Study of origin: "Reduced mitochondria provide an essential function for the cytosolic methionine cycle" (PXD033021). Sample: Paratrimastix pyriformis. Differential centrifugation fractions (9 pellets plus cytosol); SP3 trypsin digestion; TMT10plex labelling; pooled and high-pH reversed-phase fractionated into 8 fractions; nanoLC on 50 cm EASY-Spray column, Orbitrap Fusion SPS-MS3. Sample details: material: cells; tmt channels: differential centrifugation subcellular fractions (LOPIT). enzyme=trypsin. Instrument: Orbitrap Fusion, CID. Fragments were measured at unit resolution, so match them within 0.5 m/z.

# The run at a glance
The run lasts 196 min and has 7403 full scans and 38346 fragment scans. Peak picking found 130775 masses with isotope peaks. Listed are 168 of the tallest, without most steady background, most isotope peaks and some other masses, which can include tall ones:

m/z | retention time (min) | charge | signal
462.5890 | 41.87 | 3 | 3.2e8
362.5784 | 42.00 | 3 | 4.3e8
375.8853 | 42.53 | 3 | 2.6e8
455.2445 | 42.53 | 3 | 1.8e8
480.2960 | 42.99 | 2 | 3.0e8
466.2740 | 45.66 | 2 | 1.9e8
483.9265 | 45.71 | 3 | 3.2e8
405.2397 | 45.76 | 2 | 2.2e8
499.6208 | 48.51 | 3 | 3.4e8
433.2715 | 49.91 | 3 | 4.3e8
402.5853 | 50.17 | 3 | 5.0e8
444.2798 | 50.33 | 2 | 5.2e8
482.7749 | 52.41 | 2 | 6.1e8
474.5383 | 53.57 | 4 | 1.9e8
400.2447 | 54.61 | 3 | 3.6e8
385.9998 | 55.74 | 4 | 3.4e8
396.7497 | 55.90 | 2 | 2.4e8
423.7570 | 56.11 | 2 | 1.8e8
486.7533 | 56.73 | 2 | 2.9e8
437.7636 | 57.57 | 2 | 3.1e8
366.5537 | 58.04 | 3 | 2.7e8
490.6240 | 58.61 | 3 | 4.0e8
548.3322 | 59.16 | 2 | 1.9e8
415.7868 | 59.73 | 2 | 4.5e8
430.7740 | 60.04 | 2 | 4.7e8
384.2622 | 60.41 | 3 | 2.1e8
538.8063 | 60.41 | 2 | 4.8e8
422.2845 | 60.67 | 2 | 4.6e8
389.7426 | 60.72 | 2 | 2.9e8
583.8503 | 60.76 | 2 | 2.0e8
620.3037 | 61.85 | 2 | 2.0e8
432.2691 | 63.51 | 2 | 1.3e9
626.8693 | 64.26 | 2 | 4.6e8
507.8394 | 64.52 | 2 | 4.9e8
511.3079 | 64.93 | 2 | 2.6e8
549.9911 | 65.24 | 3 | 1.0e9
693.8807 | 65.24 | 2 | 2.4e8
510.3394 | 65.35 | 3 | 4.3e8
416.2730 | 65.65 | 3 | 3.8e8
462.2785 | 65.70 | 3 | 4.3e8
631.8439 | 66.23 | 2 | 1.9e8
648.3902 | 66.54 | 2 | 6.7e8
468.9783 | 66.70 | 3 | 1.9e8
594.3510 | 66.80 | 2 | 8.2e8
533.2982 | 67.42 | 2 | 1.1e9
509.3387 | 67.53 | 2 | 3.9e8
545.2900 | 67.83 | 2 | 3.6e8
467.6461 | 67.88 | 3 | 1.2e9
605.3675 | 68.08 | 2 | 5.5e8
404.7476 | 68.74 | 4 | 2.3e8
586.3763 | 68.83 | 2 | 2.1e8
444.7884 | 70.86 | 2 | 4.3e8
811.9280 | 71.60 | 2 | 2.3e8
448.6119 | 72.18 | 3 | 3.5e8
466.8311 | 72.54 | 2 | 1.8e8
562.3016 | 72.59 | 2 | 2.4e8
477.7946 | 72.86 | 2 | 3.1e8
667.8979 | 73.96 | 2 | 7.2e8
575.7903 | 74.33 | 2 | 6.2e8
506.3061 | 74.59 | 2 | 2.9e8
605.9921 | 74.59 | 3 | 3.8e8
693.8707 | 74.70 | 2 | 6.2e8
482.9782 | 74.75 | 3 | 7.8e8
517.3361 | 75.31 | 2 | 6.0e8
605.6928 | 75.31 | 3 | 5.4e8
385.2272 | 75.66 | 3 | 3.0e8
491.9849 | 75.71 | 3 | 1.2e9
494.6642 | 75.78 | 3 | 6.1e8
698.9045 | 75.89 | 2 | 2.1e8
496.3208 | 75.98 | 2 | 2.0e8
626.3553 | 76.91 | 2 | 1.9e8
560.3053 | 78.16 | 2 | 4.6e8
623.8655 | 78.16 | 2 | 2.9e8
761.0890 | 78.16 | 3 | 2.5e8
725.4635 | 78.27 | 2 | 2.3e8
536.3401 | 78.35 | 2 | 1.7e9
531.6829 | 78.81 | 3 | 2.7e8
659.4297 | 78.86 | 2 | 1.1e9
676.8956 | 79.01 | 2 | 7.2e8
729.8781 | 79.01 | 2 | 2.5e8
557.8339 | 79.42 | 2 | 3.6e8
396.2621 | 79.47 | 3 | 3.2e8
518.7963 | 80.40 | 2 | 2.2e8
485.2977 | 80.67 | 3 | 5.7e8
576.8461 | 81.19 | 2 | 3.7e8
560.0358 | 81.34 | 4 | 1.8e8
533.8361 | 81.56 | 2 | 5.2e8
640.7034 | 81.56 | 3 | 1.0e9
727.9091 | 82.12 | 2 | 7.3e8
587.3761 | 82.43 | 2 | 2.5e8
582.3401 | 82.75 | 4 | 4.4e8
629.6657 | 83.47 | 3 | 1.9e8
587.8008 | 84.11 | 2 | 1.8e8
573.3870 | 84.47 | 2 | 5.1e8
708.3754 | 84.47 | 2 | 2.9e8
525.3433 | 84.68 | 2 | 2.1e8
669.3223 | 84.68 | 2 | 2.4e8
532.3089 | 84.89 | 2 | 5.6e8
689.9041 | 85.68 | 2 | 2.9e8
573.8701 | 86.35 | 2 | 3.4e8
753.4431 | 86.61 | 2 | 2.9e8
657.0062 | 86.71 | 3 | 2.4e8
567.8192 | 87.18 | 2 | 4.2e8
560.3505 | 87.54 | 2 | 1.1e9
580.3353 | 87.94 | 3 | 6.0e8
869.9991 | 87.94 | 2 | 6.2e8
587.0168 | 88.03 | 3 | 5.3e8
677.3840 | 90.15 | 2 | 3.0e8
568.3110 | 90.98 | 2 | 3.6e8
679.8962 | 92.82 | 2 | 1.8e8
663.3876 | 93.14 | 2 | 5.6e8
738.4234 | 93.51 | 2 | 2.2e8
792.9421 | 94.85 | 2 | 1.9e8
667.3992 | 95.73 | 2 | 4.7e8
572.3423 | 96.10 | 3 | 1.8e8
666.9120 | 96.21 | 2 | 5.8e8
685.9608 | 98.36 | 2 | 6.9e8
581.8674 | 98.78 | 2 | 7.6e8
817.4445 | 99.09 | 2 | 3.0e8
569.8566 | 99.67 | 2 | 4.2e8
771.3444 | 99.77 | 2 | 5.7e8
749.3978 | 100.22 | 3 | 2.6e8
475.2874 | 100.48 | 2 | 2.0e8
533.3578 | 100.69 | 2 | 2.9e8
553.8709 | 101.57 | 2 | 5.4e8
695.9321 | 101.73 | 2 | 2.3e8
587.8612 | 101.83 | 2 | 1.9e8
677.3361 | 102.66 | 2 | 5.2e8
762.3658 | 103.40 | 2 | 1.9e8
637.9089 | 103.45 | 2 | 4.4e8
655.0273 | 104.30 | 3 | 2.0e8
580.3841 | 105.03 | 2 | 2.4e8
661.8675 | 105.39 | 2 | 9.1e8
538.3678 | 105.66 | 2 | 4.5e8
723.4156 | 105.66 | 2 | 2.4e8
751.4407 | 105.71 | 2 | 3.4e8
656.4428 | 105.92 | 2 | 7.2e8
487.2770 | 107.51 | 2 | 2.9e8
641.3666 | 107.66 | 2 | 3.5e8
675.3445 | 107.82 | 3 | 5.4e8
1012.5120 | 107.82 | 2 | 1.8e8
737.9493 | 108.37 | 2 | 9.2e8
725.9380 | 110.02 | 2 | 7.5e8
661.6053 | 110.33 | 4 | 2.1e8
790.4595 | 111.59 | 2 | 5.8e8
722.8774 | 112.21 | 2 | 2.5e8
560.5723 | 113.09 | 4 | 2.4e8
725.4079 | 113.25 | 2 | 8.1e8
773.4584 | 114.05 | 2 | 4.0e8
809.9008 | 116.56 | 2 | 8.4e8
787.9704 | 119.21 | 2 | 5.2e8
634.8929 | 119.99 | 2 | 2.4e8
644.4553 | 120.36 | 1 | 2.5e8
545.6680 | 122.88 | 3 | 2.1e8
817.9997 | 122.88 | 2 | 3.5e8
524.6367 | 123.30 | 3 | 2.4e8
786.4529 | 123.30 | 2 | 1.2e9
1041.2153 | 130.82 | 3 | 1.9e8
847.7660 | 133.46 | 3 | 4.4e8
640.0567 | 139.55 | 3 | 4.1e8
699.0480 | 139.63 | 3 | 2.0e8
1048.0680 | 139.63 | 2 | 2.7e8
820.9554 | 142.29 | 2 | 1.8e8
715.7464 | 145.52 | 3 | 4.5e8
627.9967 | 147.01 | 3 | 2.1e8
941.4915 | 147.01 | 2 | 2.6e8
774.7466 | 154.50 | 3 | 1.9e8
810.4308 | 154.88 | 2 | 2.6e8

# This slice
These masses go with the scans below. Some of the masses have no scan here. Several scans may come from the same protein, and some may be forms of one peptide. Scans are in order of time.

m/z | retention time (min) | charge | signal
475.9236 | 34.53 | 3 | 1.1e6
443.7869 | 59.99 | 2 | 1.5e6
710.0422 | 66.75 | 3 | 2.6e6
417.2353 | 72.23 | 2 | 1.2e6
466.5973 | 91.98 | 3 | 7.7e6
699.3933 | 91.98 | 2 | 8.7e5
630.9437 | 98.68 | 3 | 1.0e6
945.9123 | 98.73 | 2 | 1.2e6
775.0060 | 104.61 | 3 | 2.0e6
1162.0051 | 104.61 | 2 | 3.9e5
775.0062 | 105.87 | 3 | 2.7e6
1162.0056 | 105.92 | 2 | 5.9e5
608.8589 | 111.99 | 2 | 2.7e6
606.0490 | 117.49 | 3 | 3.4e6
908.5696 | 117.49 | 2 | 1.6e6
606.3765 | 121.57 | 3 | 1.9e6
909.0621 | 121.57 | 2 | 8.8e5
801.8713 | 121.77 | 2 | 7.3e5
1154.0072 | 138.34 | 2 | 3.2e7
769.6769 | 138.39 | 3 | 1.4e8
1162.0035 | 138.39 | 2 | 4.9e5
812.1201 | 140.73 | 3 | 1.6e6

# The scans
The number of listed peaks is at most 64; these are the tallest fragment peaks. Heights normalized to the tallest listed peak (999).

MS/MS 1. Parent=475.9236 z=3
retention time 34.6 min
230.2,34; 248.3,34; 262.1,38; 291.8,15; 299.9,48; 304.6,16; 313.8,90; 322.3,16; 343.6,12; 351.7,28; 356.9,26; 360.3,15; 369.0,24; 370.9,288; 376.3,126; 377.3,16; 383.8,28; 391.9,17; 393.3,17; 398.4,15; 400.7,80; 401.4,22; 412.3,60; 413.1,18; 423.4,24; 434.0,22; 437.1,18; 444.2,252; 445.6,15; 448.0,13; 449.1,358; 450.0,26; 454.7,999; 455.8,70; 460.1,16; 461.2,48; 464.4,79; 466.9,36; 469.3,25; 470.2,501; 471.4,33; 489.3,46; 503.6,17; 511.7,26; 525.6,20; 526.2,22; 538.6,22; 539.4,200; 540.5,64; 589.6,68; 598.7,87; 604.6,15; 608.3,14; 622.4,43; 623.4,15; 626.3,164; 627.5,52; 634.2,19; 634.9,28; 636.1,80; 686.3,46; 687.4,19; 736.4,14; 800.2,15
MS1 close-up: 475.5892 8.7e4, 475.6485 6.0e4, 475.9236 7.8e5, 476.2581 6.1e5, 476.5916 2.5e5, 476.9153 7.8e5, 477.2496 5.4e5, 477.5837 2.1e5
Ion assignments:
prec-H2O+++: 470.2
b(5)++: 370.9
b(6)++: 444.2
y(2): 539.4
b(4): 626.3
y(1): 376.3
b(4)++: 313.8
y(4)++: 400.7
y(2) isotope: 540.5
b(4) isotope: 627.5
b(3): 489.3
y(3): 686.3
y(5)++: 469.3
y(3) isotope: 687.4
y(1) isotope: 377.3
Interpretation: (tmt)-TGTHNM(ox)YK(tmt) [0.98]

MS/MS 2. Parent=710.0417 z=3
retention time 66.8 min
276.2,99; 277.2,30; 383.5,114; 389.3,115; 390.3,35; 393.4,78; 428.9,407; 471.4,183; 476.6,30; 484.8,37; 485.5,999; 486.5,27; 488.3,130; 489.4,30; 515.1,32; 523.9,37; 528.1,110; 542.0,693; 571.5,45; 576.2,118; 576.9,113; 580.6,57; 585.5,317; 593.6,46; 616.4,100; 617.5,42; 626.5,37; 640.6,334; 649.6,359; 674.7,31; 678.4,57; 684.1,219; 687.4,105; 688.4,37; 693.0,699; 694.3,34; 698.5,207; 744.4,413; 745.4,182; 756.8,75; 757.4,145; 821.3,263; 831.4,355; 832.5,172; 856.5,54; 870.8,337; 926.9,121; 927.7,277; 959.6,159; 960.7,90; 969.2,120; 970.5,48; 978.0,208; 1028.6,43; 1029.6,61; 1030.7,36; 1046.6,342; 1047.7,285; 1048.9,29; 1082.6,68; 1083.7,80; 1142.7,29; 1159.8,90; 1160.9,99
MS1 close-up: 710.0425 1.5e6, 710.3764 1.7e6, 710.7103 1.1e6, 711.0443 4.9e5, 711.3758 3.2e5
Ion assignments:
b(7)++: 485.5
b(11)++: 693.0
b(8)++: 542.0
y(7): 744.4
b(6)++: 428.9
b(10)++: 649.6
y(8): 831.4
y(10): 1046.6
b(15)++: 870.8
b(9)++: 585.5
y(10) isotope: 1047.7
b(14)++: 821.3
b(11)-H2O++: 684.1
b(17)++: 978.0
y(7) isotope: 745.4
y(8) isotope: 832.5
y(9): 959.6
y(4): 488.3
b(16)++: 926.9
b(9)-H2O++: 576.2
y(3): 389.3
y(6): 687.4
y(5): 616.4
y(2): 276.2
y(11): 1159.8
y(9) isotope: 960.7
b(5)++: 393.4
b(8): 1082.6
y(10)-NH3: 1029.6
y(11)++: 580.6
b(6): 856.5
y(11)-H2O++: 571.5
y(10)-H2O: 1028.6
y(5) isotope: 617.5
y(6) isotope: 688.4
y(10)++: 523.9
y(10)-NH3 isotope: 1030.7
y(3) isotope: 390.3
y(4) isotope: 489.4
y(11)-NH3: 1142.7
Interpretation: (tmt)-GHSNC(cam)ALISQSGAQVITR [0.99]

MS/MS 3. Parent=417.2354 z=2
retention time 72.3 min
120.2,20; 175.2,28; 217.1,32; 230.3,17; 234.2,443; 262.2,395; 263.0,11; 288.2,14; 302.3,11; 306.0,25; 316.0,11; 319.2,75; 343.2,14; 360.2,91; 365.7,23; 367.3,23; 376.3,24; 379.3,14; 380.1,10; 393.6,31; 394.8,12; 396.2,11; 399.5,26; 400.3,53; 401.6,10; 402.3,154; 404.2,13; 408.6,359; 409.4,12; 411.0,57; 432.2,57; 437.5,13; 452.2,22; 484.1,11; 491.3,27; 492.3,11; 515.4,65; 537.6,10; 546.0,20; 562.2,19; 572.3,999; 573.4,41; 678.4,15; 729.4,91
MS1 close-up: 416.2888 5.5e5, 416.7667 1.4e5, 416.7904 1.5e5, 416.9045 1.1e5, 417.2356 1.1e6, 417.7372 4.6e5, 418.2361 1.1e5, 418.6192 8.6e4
Ion assignments:
y(5): 572.3
a(2): 234.2
b(2): 262.2
prec-H2O++: 408.6
y(3): 402.3
y(6)++: 360.2
b(3): 319.2
y(4): 515.4
b(4): 432.2
y(5) isotope: 573.4
y(1): 175.2
F immonium: 120.2
Interpretation: NFGINLR [0.99]

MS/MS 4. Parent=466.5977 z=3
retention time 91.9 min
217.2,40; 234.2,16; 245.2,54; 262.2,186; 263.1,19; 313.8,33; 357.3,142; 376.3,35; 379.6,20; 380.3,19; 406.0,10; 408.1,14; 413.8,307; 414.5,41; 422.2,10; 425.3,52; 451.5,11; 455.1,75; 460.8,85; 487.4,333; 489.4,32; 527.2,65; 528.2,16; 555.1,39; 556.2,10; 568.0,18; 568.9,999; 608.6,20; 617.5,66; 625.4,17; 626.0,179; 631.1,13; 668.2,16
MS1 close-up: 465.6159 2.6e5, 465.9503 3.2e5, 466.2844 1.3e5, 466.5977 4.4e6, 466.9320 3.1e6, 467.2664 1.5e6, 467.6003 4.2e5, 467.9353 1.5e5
Ion assignments:
y(7)++: 568.9
y(6)++: 487.4
y(5)++: 413.8
b(2): 262.2
y(8)++: 626.0
y(4)++: 357.3
prec-H2O+++: 460.8
b(3): 425.3
y(1): 376.3
y(3)++: 313.8
y(2): 489.4
Interpretation: FNYFLSHLK(tmt) [0.99]

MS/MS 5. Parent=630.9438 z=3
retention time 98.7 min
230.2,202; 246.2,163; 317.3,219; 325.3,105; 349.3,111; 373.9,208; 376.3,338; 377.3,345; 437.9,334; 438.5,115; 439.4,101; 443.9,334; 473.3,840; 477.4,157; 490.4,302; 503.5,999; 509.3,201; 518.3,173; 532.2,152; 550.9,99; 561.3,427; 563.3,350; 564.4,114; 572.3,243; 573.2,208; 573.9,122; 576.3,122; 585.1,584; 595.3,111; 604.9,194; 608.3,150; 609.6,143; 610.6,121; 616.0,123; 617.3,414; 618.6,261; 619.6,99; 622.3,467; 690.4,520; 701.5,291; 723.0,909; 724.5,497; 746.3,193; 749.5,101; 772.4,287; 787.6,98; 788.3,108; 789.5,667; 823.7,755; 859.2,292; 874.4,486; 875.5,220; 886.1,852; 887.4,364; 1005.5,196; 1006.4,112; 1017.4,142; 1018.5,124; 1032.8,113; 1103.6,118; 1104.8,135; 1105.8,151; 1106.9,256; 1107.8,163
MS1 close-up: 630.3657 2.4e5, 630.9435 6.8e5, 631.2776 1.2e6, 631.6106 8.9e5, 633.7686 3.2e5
Ion assignments:
b(7)++: 503.5
y(12)++: 723.0
b(12)++: 823.7
b(8)++: 585.1
b(6): 874.4
b(4): 617.3
y(5): 563.3
y(7)++: 443.9
a(3): 490.4
b(6) isotope: 875.5
y(3): 317.3
y(8)++: 509.3
b(7): 1005.5
b(5): 746.3
b(3): 518.3
y(2): 246.2
y(8): 1017.4
y(5) isotope: 564.4
b(7) isotope: 1006.4
Interpretation: (tmt)-C(cam)GAVEQMYC(cam)DMAAR [0.99]

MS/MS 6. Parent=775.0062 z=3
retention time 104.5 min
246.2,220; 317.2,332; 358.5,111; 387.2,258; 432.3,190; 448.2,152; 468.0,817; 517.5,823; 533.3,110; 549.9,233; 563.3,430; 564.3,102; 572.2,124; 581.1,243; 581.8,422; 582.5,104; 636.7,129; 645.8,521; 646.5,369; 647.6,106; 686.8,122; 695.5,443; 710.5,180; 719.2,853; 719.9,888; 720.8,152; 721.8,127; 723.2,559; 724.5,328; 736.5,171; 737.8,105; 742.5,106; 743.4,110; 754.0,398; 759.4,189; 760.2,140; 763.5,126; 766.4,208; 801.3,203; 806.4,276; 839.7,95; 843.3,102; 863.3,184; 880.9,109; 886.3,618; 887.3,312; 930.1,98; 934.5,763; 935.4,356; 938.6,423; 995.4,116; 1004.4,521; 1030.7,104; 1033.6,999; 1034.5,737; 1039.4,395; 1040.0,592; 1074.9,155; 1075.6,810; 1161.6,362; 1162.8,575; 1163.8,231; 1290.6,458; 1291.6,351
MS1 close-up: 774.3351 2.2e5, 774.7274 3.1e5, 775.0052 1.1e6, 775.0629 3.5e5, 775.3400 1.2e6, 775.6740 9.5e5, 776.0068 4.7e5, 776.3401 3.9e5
Against scan 5, the neutral mass is about 432.19 Da heavier. The peaks in common include scan 5's y(2), y(3) and y(5). Moved by the same mass, divided by the ion's charge: scan 5's b(7)++ to 719.2 (b(11)++ here), b(8)++ to 801.3 (b(12)++ here), b(12)++ to 1039.4 (b(16)++ here).
Ion assignments:
y(8) or b(8): 1033.6
b(11)++: 719.2
y(8)++ or b(8)++: 517.5
b(7): 934.5
y(7): 886.3
b(9): 1162.8
y(6): 723.2
y(10)++ or b(10)++: 645.8
y(10) or b(10): 1290.6
y(11)++: 695.5
y(5): 563.3
b(14)++: 938.6
b(16)++: 1039.4
y(9): 1161.6
b(7) isotope: 935.4
y(3): 317.2
y(7) isotope: 887.3
b(5): 806.4
b(9) isotope: 1163.8
y(2): 246.2
b(12)++: 801.3
y(13)++: 759.4
b(6): 863.3
b(11)-H2O++: 710.5
b(17)++: 1074.9
y(4): 448.2
b(3): 533.3
b(13)++: 880.9
b(16)-H2O++: 1030.7
y(5) isotope: 564.3
y(14)++: 839.7
Interpretation: (tmt)-DTSLC(cam)GAVEQM(ox)YC(cam)DMAAR [0.99]

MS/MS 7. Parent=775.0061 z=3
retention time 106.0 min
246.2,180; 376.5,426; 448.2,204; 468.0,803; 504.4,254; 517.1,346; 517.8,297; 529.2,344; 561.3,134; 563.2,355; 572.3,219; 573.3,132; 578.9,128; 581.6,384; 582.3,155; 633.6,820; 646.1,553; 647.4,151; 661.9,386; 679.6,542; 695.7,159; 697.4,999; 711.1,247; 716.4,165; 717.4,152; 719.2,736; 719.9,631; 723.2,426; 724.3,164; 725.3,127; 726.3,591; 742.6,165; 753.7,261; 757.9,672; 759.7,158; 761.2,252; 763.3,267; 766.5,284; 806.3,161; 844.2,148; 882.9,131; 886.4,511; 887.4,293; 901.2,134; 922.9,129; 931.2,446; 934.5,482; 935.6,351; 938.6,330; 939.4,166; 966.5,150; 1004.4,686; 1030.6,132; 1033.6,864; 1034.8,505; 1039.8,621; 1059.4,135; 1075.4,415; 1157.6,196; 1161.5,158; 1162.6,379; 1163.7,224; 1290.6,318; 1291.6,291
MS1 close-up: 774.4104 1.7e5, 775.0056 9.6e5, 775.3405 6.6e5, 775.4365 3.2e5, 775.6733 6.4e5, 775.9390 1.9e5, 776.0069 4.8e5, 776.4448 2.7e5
Same precursor as scan 6. The peaks in common include scan 6's y(2), y(4), y(5), y(6), y(7), y(9), y(11)++ and y(13)++.
Ion assignments:
b(8) or y(8): 1033.6
b(11)++: 719.2
b(15)++: 1004.4
b(16)++: 1039.8
b(10)++ or y(10)++: 646.1
y(7): 886.4
b(7): 934.5
y(6): 723.2
b(17)++: 1075.4
y(9)++ or b(9)++: 581.6
b(9): 1162.6
y(5): 563.2
b(7) isotope: 935.6
b(14)++: 938.6
y(10) or b(10): 1290.6
y(7) isotope: 887.4
b(9) isotope: 1163.7
y(4): 448.2
y(2): 246.2
y(16)++: 939.4
y(6) isotope: 724.3
b(5): 806.3
y(11)++: 695.7
y(13)++: 759.7
y(9): 1161.5
b(16)-H2O++: 1030.6
Interpretation: (tmt)-DTSLC(cam)GAVEQM(ox)YC(cam)DMAAR [0.99]

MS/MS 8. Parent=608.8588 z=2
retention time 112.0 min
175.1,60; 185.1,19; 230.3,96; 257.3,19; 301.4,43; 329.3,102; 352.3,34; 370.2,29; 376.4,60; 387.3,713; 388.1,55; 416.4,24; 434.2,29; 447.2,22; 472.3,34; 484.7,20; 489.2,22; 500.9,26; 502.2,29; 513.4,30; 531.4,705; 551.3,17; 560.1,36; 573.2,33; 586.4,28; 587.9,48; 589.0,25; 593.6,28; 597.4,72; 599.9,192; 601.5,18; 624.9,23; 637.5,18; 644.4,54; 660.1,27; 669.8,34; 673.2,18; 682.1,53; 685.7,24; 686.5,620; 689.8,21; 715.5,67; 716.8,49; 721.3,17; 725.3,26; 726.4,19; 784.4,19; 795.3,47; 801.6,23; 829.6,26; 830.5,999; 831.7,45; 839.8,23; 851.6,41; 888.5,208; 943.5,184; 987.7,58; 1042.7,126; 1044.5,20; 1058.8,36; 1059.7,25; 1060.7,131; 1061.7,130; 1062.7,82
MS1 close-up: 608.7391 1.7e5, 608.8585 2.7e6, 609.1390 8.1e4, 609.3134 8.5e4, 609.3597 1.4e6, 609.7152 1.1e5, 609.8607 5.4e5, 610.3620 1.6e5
Ion assignments:
b(6): 830.5
y(3): 387.3
b(3): 531.4
y(6): 686.5
y(8): 888.5
prec-H2O++: 599.9
b(7): 943.5
b(8): 1042.7
b(1): 329.3
b(5): 715.5
y(1): 175.1
y(3) isotope: 388.1
b(4): 644.4
a(1): 301.4
b(3)-H2O: 513.4
y(3)-NH3: 370.2
b(2): 416.4
y(7): 801.6
y(7)-NH3: 784.4
Interpretation: (tmt)-VSDLADLVR [0.99]

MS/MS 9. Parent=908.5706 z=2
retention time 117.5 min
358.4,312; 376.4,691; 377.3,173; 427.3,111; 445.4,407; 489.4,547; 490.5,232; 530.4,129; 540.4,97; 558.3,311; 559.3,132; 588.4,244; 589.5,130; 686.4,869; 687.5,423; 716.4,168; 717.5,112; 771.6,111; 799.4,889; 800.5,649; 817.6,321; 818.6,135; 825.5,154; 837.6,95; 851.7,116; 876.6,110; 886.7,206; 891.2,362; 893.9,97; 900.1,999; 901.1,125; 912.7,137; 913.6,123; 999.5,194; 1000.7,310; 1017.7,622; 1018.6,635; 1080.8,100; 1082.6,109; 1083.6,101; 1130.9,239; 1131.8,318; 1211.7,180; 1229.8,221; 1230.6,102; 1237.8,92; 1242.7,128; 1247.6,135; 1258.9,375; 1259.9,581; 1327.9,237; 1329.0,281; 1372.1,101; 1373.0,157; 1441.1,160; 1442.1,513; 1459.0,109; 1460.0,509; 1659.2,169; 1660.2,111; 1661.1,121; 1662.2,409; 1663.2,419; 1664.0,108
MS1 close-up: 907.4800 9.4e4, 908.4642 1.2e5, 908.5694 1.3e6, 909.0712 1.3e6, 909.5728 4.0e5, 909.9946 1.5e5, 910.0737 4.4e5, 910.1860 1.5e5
Ion assignments:
b(5): 799.4
b(4): 686.4
y(1): 376.4
y(7): 1017.7
y(2): 489.4
b(4) isotope: 687.5
b(2): 445.4
y(9): 1258.9
y(5): 817.6
b(1): 358.4
b(3): 558.3
y(3): 588.4
y(8): 1130.9
b(10): 1327.9
y(2) isotope: 490.5
b(7): 999.5
b(9)-NH3: 1211.7
y(1) isotope: 377.3
y(4): 716.4
b(11) or y(11)-H2O: 1441.1
b(6): 912.7
y(5) isotope: 818.6
b(3) isotope: 559.3
a(3): 530.4
b(2)-H2O: 427.3
a(5): 771.6
b(8)-H2O: 1082.6
y(11): 1459.0
y(10): 1372.1
b(3)-H2O: 540.4
Interpretation: (tmt)-QSIQILSTQVLK(tmt) [0.99]

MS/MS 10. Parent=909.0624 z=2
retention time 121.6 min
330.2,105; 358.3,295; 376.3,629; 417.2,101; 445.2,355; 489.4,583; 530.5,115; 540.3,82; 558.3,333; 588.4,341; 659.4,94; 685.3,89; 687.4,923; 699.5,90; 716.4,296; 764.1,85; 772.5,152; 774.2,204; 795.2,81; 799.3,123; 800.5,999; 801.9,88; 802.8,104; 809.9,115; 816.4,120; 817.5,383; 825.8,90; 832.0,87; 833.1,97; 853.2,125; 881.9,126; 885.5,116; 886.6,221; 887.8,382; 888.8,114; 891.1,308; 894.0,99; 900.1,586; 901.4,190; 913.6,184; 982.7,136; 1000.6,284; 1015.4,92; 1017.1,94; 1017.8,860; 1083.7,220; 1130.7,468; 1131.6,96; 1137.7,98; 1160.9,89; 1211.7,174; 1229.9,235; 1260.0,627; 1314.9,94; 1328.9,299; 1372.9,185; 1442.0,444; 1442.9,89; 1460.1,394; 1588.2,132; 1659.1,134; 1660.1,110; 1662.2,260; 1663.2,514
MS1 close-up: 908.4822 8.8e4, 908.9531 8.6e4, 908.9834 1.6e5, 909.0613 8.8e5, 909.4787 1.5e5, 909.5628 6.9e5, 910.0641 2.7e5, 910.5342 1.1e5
Compared with scan 9, this peptide measures about 0.98 Da heavier. The peaks in common include scan 9's b(3), y(1), y(2), y(3), y(4), y(5), y(7) and y(8).
Ion assignments:
b(5): 800.5
b(4): 687.4
y(7): 1017.8
y(1): 376.3
y(9): 1260.0
prec-H2O++: 900.1
y(2): 489.4
y(8): 1130.7
b(11): 1442.0
y(11): 1460.1
y(5): 817.5
b(2): 445.2
y(3): 588.4
b(3): 558.3
b(10): 1328.9
y(4): 716.4
b(1): 358.3
b(7): 1000.6
b(9): 1229.9
y(6)-H2O: 886.6
b(8)-H2O: 1083.7
y(10): 1372.9
b(6): 913.6
b(9)-H2O: 1211.7
a(5): 772.5
b(7)-H2O: 982.7
a(3): 530.5
a(1): 330.2
a(2): 417.2
y(8) isotope: 1131.6
a(4): 659.4
y(4)-NH3: 699.5
b(11) isotope: 1442.9
b(3)-H2O: 540.3
Interpretation: (tmt)-QSIQ(deam)ILSTQVLK(tmt) [0.99]

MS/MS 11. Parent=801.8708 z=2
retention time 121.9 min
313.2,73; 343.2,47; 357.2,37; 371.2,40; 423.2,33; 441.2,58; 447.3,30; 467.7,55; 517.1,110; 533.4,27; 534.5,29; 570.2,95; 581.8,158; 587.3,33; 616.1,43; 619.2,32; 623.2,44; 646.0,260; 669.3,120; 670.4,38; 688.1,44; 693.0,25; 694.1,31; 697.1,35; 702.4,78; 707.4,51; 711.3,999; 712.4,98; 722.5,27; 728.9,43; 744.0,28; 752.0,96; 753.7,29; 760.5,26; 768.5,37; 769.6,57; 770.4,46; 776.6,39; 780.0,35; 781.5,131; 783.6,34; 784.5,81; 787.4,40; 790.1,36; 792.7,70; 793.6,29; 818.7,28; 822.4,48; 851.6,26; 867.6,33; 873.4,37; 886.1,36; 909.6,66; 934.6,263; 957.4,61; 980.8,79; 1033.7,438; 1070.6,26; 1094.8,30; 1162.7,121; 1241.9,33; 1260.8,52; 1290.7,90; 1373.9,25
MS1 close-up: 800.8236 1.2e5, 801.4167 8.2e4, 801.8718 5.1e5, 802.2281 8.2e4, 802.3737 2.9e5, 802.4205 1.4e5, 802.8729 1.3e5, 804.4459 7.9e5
Compared with scan 7, this peptide measures about 720.27 Da lighter. The peaks in common include that scan's b(7) and b(9). Shifted by that mass: that scan's y(9) to 441.2 (y(3) here).
Ion assignments:
b(8): 1033.7
b(7): 934.6
b(9): 1162.7
y(5): 669.3
y(4): 570.2
b(10): 1290.7
y(2): 313.2
y(8): 957.4
y(3): 441.2
y(5) isotope: 670.4
y(3)-H2O: 423.2
b(3): 533.4
y(9): 1070.6
Interpretation: (tmt)-DTSLC(cam)GAVEQMY [0.99]

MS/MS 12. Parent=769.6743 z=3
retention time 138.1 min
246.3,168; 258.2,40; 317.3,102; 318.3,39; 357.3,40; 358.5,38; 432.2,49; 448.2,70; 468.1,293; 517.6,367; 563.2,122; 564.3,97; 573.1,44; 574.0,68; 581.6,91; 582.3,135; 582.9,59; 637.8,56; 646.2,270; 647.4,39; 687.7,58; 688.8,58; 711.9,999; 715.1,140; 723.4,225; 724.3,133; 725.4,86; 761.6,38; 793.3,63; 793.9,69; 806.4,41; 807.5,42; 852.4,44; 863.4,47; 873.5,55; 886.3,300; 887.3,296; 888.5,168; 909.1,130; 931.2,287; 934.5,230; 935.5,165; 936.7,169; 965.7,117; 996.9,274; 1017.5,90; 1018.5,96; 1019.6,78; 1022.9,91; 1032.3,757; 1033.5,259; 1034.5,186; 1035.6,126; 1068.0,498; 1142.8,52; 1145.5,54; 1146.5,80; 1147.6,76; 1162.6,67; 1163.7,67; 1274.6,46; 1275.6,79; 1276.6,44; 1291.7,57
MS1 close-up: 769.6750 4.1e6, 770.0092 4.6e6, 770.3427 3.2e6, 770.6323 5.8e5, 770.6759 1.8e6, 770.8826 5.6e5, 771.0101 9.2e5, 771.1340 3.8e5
Against scan 7, this peptide measures about 16.00 Da lighter. Shared peaks include that scan's b(5), b(7), b(9), y(2), y(4), y(5), y(6) and y(7). Shifted by that mass, divided by the ion's charge: scan 7's y(9) to 1145.5, y(16)++ to 931.2.
Ion assignments:
b(8)++: 517.6
y(7): 886.3
y(16)++: 931.2
b(4) or b(10)++: 646.2
b(7): 934.5
y(6): 723.4
y(2): 246.3
b(7) isotope: 935.5
b(9)++: 582.3
y(6) isotope: 724.3
y(5): 563.2
y(3): 317.3
y(8): 1017.5
y(4): 448.2
b(9): 1162.6
y(10)++: 637.8
y(9): 1145.5
b(6): 863.4
y(10): 1274.6
b(5): 806.4
Interpretation: (tmt)-DTSLC(cam)GAVEQMYC(cam)DMAAR [0.99]

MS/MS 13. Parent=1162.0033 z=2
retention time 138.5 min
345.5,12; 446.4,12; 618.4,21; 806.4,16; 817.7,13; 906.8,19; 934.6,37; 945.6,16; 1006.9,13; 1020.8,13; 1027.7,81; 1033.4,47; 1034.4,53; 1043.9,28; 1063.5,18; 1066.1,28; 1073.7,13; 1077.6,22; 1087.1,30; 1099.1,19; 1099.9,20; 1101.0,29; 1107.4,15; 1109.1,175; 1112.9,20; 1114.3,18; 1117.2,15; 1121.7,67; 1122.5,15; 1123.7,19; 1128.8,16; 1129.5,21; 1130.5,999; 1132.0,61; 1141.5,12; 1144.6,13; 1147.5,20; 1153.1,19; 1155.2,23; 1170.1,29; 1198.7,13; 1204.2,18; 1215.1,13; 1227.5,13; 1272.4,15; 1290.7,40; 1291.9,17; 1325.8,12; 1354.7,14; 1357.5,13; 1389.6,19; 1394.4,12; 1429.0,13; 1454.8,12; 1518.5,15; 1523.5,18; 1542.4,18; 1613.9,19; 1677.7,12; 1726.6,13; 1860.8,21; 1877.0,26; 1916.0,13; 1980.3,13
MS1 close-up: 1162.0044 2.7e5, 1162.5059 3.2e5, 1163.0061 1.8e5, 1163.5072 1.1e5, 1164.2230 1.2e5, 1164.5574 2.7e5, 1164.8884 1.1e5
Ion assignments:
b(10): 1290.7
b(7): 934.6
y(16)-NH3: 1860.8
a(4): 618.4
b(10) isotope: 1291.9
Interpretation: (tmt)-DTSLC(cam)GAVEQM(ox)YC(cam)DMAAR [0.45]; or (tmt)-DTSLC(cam)GAVEQMYC(cam)DM(ox)AAR [0.45]
Positional isomers that this scan does not fully resolve.

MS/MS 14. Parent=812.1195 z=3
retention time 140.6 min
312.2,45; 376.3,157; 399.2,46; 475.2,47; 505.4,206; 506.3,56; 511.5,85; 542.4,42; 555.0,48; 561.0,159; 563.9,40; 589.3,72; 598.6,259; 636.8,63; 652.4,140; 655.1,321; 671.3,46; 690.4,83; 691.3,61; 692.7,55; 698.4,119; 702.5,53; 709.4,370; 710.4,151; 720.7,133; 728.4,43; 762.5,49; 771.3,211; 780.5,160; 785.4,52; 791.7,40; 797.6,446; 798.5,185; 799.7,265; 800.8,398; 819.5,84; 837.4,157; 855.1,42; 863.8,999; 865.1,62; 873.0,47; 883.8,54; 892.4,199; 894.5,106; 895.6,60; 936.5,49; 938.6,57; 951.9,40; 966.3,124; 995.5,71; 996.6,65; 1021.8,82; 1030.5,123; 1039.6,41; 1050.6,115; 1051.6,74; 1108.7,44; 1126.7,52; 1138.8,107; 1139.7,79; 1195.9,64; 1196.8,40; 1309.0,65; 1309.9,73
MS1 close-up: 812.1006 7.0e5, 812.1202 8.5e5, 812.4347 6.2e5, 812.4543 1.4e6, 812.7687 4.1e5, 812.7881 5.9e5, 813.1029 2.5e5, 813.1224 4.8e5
Ion assignments:
b(16)++: 863.8
y(4): 709.4
b(12)++: 655.1
b(11)++: 598.6
b(14)++: 771.3
y(2): 505.4
b(17)++: 892.4
y(5): 780.5
b(10)-H2O++: 561.0
y(1): 376.3
y(3): 652.4
b(13)++: 720.7
b(19)++: 1030.5
y(11)++: 698.4
b(10): 1138.8
y(6): 894.5
b(10) isotope: 1139.7
y(7): 995.5
y(6) isotope: 895.6
b(8): 938.6
y(2) isotope: 506.3
y(8): 1126.7
b(5): 671.3
y(8)-H2O: 1108.7
b(6): 728.4
b(4): 542.4
b(9): 1039.6
y(8)++: 563.9
Interpretation: (tmt)-LGAAEGPLTVGIMTNAGFEK(tmt) [0.99]

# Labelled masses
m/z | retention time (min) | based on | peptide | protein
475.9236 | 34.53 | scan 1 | (tmt)-TGTHNM(ox)YK(tmt) | 60S ribosomal protein L18a (A0ABQ8UL49)
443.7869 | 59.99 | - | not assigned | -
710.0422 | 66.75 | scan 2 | (tmt)-GHSNC(cam)ALISQSGAQVITR | Acyl-CoA synthetase (A0ABQ8UNM6)
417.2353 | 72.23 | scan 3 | NFGINLR | 60S ribosomal protein L18a (A0ABQ8UL49)
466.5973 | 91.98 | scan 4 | FNYFLSHLK(tmt) | 60S ribosomal protein L18a (A0ABQ8UL49)
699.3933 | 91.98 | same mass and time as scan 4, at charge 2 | FNYFLSHLK(tmt) | 60S ribosomal protein L18a (A0ABQ8UL49)
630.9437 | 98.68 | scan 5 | (tmt)-C(cam)GAVEQMYC(cam)DMAAR | 60S ribosomal protein L18a (A0ABQ8UL49)
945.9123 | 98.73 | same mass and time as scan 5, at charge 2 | (tmt)-C(cam)GAVEQMYC(cam)DMAAR | 60S ribosomal protein L18a (A0ABQ8UL49)
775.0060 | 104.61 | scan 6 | (tmt)-DTSLC(cam)GAVEQM(ox)YC(cam)DMAAR | 60S ribosomal protein L18a (A0ABQ8UL49)
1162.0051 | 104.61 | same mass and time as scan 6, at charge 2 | (tmt)-DTSLC(cam)GAVEQM(ox)YC(cam)DMAAR | 60S ribosomal protein L18a (A0ABQ8UL49)
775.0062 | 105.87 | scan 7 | (tmt)-DTSLC(cam)GAVEQM(ox)YC(cam)DMAAR | 60S ribosomal protein L18a (A0ABQ8UL49)
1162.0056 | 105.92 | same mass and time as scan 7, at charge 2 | (tmt)-DTSLC(cam)GAVEQM(ox)YC(cam)DMAAR | 60S ribosomal protein L18a (A0ABQ8UL49)
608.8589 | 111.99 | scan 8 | (tmt)-VSDLADLVR | Acyl-CoA synthetase (A0ABQ8UNM6)
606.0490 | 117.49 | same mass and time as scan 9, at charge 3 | (tmt)-QSIQILSTQVLK(tmt) | 60S ribosomal protein L18a (A0ABQ8UL49)
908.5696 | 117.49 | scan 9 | (tmt)-QSIQILSTQVLK(tmt) | 60S ribosomal protein L18a (A0ABQ8UL49)
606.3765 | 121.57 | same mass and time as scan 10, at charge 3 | (tmt)-QSIQ(deam)ILSTQVLK(tmt) | 60S ribosomal protein L18a (A0ABQ8UL49)
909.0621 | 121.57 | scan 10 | (tmt)-QSIQ(deam)ILSTQVLK(tmt) | 60S ribosomal protein L18a (A0ABQ8UL49)
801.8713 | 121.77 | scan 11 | (tmt)-DTSLC(cam)GAVEQMY | 60S ribosomal protein L18a (A0ABQ8UL49)
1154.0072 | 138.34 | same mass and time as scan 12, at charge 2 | (tmt)-DTSLC(cam)GAVEQMYC(cam)DMAAR | 60S ribosomal protein L18a (A0ABQ8UL49)
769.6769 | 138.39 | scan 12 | (tmt)-DTSLC(cam)GAVEQMYC(cam)DMAAR | 60S ribosomal protein L18a (A0ABQ8UL49)
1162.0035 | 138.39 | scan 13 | (tmt)-DTSLC(cam)GAVEQM(ox)YC(cam)DMAAR (site uncertain) | 60S ribosomal protein L18a (A0ABQ8UL49)
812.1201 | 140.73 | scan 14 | (tmt)-LGAAEGPLTVGIMTNAGFEK(tmt) | Acyl-CoA synthetase (A0ABQ8UNM6)

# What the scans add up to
- Scans 1, 3, 4, 5, 6, 7, 9, 10, 11, 12 and 13: 7 peptides of 60S ribosomal protein L18a (PAPYR_6973, A0ABQ8UL49). These scans cover residues 39-47, 72-78, 83-90, 94-111 and 117-128 of its 174 residues.
- Scans 2, 8 and 14: 3 peptides of Acyl-CoA synthetase (PAPYR_4350, A0ABQ8UNM6). These scans cover residues 477-503 and 632-651 of its 818 residues.